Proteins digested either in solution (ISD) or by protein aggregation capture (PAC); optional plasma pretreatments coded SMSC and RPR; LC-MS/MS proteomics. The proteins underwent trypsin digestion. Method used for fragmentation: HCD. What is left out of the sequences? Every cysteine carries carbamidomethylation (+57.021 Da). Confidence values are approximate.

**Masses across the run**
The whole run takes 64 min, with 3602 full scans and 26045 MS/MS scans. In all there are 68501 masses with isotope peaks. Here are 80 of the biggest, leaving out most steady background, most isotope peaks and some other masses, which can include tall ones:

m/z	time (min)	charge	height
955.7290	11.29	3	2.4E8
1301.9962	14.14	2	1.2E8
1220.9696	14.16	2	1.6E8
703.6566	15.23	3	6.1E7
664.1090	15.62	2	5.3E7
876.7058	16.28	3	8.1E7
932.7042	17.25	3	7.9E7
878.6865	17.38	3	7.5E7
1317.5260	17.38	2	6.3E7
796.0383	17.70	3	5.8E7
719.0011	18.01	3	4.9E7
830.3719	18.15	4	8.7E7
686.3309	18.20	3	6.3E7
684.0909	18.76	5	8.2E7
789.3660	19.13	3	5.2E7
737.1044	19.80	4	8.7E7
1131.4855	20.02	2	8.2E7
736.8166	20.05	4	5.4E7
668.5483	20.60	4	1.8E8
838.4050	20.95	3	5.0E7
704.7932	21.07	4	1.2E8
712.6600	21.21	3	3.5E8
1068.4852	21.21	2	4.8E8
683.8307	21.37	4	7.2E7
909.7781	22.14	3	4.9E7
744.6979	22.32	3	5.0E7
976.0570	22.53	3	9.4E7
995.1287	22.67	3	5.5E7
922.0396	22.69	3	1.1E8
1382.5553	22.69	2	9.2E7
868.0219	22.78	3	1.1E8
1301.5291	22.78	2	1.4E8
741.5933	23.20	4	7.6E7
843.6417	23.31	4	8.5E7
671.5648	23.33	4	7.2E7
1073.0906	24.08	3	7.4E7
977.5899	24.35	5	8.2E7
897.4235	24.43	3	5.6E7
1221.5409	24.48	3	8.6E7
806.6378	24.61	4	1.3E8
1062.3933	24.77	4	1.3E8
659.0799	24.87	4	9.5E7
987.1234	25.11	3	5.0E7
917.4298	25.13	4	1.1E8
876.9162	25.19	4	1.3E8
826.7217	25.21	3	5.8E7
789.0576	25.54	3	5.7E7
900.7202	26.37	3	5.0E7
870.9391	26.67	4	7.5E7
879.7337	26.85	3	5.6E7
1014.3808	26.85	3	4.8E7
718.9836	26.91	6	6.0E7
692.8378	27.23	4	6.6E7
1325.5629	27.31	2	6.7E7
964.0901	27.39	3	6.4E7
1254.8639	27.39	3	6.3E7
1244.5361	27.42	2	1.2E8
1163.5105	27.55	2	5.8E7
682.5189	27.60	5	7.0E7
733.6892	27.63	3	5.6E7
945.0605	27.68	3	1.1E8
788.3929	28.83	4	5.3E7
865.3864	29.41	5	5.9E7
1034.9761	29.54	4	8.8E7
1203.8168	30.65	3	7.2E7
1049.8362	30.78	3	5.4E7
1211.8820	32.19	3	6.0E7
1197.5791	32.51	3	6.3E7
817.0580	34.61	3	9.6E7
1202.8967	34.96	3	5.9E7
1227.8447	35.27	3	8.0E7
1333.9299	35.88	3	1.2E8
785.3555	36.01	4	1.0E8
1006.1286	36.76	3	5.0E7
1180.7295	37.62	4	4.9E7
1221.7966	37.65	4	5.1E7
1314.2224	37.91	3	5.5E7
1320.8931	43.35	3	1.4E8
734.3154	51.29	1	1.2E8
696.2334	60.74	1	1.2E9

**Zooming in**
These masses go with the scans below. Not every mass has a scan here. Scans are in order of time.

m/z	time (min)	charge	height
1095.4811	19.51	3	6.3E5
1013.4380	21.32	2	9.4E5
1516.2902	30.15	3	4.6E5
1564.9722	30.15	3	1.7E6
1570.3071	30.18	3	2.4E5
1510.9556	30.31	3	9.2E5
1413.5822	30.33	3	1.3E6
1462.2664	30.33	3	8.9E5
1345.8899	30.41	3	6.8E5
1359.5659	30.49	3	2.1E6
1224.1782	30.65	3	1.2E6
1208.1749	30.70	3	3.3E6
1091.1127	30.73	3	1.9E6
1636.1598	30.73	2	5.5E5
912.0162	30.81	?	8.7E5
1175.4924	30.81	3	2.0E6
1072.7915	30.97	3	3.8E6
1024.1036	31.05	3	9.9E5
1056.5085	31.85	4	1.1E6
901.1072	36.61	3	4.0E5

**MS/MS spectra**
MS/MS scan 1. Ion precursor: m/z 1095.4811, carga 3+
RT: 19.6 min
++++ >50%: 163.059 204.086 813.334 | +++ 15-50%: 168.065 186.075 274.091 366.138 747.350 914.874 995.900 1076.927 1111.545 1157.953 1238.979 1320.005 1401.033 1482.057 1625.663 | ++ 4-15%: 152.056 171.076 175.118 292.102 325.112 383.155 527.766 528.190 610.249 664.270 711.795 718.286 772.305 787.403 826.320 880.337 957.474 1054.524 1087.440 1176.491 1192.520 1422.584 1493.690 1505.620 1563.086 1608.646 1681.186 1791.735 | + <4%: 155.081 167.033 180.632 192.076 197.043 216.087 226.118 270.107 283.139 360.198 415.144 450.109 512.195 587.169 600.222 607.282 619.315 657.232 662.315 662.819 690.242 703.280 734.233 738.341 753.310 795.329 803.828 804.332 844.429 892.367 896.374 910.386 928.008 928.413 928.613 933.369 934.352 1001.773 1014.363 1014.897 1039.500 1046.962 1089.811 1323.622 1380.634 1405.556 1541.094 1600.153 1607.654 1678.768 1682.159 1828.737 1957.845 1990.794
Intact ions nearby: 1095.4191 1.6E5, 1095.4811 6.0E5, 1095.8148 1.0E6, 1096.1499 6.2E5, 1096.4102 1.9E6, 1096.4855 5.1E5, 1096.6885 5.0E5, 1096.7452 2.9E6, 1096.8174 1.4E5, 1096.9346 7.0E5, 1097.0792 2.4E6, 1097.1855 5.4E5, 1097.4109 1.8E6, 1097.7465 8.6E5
Interpretation: GPAGPP(+15.99)GGP(+15.99)GDKGDP(+15.99)GEDGQP(+15.99)GPDGPP(+15.99)GPAGTTGQR (0.70); else another sequence or form (0.30)
Peak annotations: y(1) at 175.118; y(3) at 360.198; y(6) at 619.315; y(8) at 787.403; y(9) at 844.429; y(10) at 957.474; y(11) at 1054.524; y(11)²⁺ at 527.766; y(12) at 1111.545; y(14) at 1323.622; y(14)²⁺ at 662.315; y(15) at 1380.634; y(16) at 1493.690; y(16)²⁺ at 747.350; y(18) at 1678.768; y(22)²⁺ at 1046.962; b(2) at 155.081; b(3) at 226.118; b(4) at 283.139; b(8) at 607.282; b(14) at 1192.520; b(18)²⁺ at 803.828; b(20) at 1791.735; b(20)²⁺ at 896.374; b(24)²⁺ at 1087.440; y(16)-H2O²⁺ at 738.341; parent-NH3³⁺ at 1089.811; y(14)²⁺ iso1 at 662.819; b(18)²⁺ iso1 at 804.332

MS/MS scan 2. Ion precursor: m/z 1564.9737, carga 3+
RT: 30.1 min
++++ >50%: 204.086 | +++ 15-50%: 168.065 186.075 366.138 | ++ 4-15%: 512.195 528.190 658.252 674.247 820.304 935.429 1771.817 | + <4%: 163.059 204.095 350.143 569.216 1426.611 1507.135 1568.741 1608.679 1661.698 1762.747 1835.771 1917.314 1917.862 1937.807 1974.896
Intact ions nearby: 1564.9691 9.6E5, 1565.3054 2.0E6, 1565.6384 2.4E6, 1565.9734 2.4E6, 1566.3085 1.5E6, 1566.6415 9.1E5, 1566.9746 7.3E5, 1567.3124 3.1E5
Interpretation: unassigned

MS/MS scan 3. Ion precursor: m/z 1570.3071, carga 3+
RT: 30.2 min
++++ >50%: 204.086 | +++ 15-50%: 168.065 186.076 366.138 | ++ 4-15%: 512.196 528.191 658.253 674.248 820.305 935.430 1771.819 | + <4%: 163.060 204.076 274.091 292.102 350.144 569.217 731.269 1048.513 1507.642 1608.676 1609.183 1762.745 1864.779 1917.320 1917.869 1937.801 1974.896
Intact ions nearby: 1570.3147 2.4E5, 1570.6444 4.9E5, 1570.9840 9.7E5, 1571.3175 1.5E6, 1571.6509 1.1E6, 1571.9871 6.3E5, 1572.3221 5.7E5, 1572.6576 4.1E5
Interpretation: not identified

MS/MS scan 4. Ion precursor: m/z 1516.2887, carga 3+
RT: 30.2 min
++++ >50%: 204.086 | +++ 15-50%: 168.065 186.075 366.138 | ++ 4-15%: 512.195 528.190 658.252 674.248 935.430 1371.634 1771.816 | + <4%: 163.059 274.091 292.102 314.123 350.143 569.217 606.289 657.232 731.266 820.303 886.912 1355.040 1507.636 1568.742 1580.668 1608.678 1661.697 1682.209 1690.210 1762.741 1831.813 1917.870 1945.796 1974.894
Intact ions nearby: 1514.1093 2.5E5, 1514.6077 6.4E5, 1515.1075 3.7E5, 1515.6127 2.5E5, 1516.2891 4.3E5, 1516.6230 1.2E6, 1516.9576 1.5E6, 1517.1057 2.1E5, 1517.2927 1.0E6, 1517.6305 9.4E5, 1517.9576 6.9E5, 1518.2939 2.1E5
Interpretation: unknown

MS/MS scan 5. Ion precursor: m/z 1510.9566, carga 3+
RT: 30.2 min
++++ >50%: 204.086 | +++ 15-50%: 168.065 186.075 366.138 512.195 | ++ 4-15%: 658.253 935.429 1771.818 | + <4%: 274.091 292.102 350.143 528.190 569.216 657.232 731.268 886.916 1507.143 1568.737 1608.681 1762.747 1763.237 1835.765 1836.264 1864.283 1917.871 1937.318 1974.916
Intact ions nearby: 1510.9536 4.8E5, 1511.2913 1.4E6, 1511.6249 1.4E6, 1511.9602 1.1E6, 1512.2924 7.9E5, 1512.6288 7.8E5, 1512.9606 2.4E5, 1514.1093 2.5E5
Interpretation: not identified

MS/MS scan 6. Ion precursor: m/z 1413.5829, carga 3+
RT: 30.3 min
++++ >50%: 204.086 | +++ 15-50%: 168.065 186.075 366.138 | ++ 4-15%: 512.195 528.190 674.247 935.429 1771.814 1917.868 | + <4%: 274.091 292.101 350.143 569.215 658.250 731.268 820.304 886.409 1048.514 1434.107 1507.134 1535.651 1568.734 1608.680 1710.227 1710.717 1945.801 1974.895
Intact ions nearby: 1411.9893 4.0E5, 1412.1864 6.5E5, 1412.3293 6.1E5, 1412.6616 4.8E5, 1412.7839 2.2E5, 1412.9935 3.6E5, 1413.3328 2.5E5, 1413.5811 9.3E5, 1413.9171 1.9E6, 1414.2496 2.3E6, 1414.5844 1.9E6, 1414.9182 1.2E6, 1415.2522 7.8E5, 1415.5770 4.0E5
Interpretation: unassigned

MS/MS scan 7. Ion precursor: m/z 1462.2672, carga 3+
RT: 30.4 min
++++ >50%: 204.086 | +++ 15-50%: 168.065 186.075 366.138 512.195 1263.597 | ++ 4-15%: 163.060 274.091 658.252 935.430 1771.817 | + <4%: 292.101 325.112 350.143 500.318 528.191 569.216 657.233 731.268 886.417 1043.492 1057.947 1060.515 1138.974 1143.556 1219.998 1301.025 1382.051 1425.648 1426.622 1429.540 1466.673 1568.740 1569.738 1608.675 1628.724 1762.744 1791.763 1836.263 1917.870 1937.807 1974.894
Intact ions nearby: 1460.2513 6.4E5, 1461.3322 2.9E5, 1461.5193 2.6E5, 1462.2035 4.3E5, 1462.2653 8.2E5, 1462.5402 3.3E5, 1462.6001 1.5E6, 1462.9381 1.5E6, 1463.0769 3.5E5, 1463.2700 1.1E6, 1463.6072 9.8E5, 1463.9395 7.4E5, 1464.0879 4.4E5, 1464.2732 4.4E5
Interpretation: not identified

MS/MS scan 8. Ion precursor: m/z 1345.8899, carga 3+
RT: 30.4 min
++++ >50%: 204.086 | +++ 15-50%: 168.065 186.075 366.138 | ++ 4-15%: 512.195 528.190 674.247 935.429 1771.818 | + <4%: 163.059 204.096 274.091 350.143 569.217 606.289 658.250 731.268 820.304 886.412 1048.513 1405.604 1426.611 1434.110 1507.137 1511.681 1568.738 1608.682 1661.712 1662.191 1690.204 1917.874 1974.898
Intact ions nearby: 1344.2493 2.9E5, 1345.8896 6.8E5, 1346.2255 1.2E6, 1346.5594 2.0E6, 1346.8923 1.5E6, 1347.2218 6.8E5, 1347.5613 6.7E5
Interpretation: AFNSTLPTMAQMEK with an N-glycan of about 2467 Da, composition not settled (0.90)
Peak annotations: y(5) at 606.289; y(8) at 935.429; y(9) at 1048.513; b(13)-NH3 at 1405.604; ox HexNAc-2H2O at 168.065; ox HexNAc-H2O at 186.075; ox HexNAc at 204.086; ox HexHexNAc at 366.138; ox HexHexNAcFuc at 512.195; ox Hex2HexNAc at 528.190; Y1²⁺ at 886.412; Y0 at 1568.738; Y1 at 1771.818; Y1+Fuc at 1917.874; Y2 at 1974.898

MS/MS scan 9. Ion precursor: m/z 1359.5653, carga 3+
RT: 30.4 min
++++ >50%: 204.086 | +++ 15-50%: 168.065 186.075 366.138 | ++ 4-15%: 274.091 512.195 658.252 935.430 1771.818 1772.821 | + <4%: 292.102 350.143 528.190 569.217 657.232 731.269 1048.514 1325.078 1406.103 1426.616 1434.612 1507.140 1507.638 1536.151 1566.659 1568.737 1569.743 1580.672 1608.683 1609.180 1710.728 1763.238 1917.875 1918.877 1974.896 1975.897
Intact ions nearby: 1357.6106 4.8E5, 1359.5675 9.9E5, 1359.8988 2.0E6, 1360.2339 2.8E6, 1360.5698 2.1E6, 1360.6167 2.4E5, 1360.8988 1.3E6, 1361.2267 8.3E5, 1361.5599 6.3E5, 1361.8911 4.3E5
Interpretation: no peptide assigned

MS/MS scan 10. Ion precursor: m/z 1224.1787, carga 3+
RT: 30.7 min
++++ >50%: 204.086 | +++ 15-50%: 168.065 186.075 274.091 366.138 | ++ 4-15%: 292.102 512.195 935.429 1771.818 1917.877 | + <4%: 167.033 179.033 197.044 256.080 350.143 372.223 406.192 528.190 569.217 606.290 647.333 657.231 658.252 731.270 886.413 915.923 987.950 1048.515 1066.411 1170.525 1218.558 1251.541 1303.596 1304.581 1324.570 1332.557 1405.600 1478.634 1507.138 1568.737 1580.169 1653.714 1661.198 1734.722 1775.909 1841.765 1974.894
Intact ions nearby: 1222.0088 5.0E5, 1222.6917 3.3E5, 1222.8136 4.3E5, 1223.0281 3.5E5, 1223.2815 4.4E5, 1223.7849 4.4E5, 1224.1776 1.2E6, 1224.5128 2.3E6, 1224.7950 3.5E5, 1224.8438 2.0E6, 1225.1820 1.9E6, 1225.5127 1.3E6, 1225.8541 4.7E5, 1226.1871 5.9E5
Interpretation: AFN(+2100.76)STLPTMAQMEK with an M+1 precursor (0.90)
Peak annotations: y(5) at 606.290; y(8) at 935.429; y(9) at 1048.515; b(13)-NH3 at 1405.600; ox HexNAc-2H2O at 168.065; ox HexNAc-H2O at 186.075; ox HexNAc at 204.086; ox NeuAc-H2O at 274.091; ox NeuAc at 292.102; ox HexHexNAc at 366.138; ox HexHexNAcFuc at 512.195; ox Hex2HexNAc at 528.190; ox HexHexNAcNeuAc at 657.231; Y1²⁺ at 886.413; Y2²⁺ at 987.950; Y0 at 1568.737; Y1 at 1771.818; Y1+Fuc at 1917.877; Y2 at 1974.894

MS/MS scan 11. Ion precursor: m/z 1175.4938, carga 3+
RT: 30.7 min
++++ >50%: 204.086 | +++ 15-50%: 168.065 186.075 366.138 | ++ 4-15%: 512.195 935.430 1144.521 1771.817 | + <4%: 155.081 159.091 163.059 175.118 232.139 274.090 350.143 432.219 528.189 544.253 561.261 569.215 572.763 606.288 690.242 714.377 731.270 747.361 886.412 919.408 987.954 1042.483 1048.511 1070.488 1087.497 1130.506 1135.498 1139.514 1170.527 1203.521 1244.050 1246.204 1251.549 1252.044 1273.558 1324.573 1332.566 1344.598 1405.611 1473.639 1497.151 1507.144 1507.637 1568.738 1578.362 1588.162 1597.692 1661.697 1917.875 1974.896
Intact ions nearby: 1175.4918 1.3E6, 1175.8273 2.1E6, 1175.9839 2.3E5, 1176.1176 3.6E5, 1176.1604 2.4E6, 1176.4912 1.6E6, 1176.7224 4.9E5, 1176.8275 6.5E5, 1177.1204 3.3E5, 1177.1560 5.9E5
Interpretation: AFNSTLPTMAQMEK, glycosylated (about 1956 Da of glycan, composition uncertain) (0.90)
Peak annotations: y(5) at 606.288; y(8) at 935.430; y(9) at 1048.511; b(13)-NH3 at 1405.611; ox HexNAc-2H2O at 168.065; ox HexNAc-H2O at 186.075; ox HexNAc at 204.086; ox HexHexNAc at 366.138; ox HexHexNAcFuc at 512.195; ox Hex2HexNAc at 528.189; Y1²⁺ at 886.412; Y2²⁺ at 987.954; Y0 at 1568.738; Y1 at 1771.817; Y1+Fuc at 1917.875; Y2 at 1974.896

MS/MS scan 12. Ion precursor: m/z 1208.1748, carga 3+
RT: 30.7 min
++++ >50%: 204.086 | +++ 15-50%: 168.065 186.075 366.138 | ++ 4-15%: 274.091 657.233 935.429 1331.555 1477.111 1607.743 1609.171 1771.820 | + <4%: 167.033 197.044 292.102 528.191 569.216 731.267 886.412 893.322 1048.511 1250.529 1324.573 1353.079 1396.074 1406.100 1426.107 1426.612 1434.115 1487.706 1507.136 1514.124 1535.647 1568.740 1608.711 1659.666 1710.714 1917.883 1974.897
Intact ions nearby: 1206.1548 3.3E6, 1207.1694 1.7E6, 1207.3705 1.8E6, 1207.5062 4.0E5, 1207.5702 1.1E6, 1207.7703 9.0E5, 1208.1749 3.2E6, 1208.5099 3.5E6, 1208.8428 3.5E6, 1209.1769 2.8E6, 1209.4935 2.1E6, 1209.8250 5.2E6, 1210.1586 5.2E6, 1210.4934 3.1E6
Interpretation: no reliable match

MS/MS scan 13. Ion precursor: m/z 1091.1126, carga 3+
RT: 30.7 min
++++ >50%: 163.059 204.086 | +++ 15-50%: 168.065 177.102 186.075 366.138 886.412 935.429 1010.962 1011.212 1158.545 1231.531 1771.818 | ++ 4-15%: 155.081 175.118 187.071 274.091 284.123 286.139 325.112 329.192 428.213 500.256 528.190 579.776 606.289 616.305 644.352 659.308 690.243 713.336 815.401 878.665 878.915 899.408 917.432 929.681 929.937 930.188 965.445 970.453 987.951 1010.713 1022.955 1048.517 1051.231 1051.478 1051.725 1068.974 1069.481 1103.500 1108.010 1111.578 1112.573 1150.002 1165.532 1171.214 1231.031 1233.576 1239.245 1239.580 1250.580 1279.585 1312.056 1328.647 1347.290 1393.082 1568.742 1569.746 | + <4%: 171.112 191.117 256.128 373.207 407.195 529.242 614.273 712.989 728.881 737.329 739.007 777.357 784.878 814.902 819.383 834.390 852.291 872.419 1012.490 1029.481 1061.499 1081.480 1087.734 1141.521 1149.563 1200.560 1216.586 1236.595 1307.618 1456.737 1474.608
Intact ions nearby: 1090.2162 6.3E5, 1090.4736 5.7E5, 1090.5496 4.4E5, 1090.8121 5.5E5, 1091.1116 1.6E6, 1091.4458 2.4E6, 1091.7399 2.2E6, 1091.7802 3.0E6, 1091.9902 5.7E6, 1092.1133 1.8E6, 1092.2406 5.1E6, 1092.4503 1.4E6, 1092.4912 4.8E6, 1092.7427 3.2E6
Interpretation: AFN(+1702.58)STLPTMAQMEK (0.90)
Peak annotations: y(3) at 407.195; y(5) at 606.289; y(6) at 737.329; y(8) at 935.429; y(9) at 1048.517; y(10) at 1149.563; y(11) at 1236.595; b(6)-H2O at 616.305; a(2) at 191.117; ox HexNAc-2H2O at 168.065; ox HexNAc-H2O at 186.075; ox HexNAc at 204.086; ox HexHexNAc at 366.138; ox Hex2HexNAc at 528.190; Y3³⁺ at 712.989; Y0²⁺ at 784.878; Y1²⁺ at 886.412; Y2²⁺ at 987.951; Y3²⁺ at 1068.974; Y4²⁺ at 1150.002; Y5²⁺ at 1231.031; Y0 at 1568.742; Y1 at 1771.818; internal PTMAQ at 529.242; Y3²⁺ iso1 at 1069.481; Y5²⁺ iso1 at 1231.531; Y0 iso1 at 1569.746

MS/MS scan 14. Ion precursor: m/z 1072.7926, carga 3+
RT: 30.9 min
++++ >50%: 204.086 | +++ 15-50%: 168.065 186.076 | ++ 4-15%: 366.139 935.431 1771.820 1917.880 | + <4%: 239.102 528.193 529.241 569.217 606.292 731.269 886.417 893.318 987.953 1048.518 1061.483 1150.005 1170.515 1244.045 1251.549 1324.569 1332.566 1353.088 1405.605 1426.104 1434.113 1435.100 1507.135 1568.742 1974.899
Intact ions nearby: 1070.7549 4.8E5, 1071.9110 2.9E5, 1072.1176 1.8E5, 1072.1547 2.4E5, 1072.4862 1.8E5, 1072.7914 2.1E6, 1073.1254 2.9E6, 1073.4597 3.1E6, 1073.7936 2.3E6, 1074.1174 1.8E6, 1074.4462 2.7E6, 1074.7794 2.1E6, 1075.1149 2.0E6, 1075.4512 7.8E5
Interpretation: AFN(+1647.61)STLPTMAQMEK (0.90)
Peak annotations: y(5) at 606.292; y(8) at 935.431; y(9) at 1048.518; b(13)-NH3 at 1405.605; ox HexNAc-2H2O at 168.065; ox HexNAc-H2O at 186.076; ox HexNAc at 204.086; ox HexHexNAc at 366.139; ox Hex2HexNAc at 528.193; Y1²⁺ at 886.417; Y2²⁺ at 987.953; Y4²⁺ at 1150.005; Y0 at 1568.742; Y1 at 1771.820; Y1+Fuc at 1917.880; Y2 at 1974.899; internal PTMAQ at 529.241

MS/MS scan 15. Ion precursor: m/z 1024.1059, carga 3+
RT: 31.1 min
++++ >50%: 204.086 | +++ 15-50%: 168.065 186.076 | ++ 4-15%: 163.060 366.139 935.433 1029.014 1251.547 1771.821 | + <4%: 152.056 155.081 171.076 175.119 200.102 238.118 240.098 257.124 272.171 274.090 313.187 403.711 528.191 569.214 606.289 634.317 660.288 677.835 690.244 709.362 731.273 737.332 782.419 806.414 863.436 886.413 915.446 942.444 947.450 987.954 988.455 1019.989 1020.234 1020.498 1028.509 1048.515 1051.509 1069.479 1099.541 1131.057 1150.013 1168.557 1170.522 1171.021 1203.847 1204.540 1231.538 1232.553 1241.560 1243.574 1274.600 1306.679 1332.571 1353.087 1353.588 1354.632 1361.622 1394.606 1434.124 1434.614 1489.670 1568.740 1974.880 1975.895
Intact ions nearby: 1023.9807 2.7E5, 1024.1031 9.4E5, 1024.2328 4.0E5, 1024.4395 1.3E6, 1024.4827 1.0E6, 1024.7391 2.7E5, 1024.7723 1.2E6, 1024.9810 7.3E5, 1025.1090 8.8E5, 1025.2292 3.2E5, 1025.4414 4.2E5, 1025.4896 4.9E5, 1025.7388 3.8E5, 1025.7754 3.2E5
Interpretation: AFN(+1501.56)STLPTMAQMEK (0.90)
Peak annotations: y(5) at 606.289; y(6) at 737.332; y(8) at 935.433; y(9) at 1048.515; b(6) at 634.317; ox HexNAc-2H2O at 168.065; ox HexNAc-H2O at 186.076; ox HexNAc at 204.086; ox HexHexNAc at 366.139; ox Hex2HexNAc at 528.191; Y1²⁺ at 886.413; Y2²⁺ at 987.954; Y4²⁺ at 1150.013; Y0 at 1568.740; Y1 at 1771.821; internal AQ at 200.102; internal PTMAQM at 660.288; Y2²⁺ iso1 at 988.455

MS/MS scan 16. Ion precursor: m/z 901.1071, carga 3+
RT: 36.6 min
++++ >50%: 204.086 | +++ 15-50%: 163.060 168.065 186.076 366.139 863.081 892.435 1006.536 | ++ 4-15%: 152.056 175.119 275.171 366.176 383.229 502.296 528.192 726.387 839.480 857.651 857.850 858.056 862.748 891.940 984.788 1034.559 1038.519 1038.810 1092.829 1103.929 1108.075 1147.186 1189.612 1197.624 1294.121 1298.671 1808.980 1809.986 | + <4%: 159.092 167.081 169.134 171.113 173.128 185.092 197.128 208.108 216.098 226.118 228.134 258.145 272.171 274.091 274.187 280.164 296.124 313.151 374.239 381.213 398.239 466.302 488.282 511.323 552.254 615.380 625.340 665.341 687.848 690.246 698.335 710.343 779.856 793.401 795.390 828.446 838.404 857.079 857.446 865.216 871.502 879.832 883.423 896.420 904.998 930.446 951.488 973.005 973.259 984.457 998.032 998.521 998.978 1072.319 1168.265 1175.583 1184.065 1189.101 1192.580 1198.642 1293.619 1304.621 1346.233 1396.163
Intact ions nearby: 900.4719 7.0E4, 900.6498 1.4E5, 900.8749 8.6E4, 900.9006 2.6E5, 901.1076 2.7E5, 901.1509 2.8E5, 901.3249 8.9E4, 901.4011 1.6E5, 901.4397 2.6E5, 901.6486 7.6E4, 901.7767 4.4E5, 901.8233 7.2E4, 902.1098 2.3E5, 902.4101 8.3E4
Interpretation: GLLN(+892.32)LTYYQQIQVQK (0.90)
Peak annotations: y(2) at 275.171; y(3) at 374.239; y(4) at 502.296; y(5) at 615.380; y(7) at 871.502; y(8) at 1034.559; y(9) at 1197.624; y(10) at 1298.671; b(2) at 171.113; b(4) at 398.239; b(5) at 511.323; y(2)-NH3 at 258.145; b(4)-NH3 at 381.213; ox HexNAc-2H2O at 168.065; ox HexNAc-H2O at 186.076; ox HexNAc at 204.086; ox HexHexNAc at 366.139; ox Hex2HexNAc at 528.192; Y0²⁺ at 904.998; Y1²⁺ at 1006.536; Y2²⁺ at 1108.075; Y3²⁺ at 1189.101; Y0 at 1808.980; internal LN at 228.134; Y3²⁺ iso1 at 1189.612; Y0 iso1 at 1809.986

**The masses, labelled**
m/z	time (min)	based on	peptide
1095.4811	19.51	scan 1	GPAGPP(+15.99)GGP(+15.99)GDKGDP(+15.99)GEDGQP(+15.99)GPDGPP(+15.99)GPAGTTGQR (uncertain)
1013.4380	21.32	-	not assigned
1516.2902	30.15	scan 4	not assigned
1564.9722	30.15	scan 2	not assigned
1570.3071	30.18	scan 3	not assigned
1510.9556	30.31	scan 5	not assigned
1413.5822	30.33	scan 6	not assigned
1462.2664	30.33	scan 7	not assigned
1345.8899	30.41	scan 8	AFNSTLPTMAQMEK with an N-glycan of about 2467 Da, composition not settled
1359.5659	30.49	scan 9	not assigned
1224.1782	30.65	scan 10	AFN(+2100.76)STLPTMAQMEK with an M+1 precursor
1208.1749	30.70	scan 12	not assigned
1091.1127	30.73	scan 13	AFN(+1702.58)STLPTMAQMEK
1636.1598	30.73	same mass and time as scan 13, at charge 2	AFN(+1702.58)STLPTMAQMEK
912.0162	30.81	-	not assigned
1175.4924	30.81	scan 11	AFNSTLPTMAQMEK with an N-glycan of about 1956 Da, composition not settled
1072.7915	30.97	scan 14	AFN(+1647.61)STLPTMAQMEK
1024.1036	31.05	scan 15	AFN(+1501.56)STLPTMAQMEK
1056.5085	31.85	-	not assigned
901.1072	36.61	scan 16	GLLN(+892.32)LTYYQQIQVQK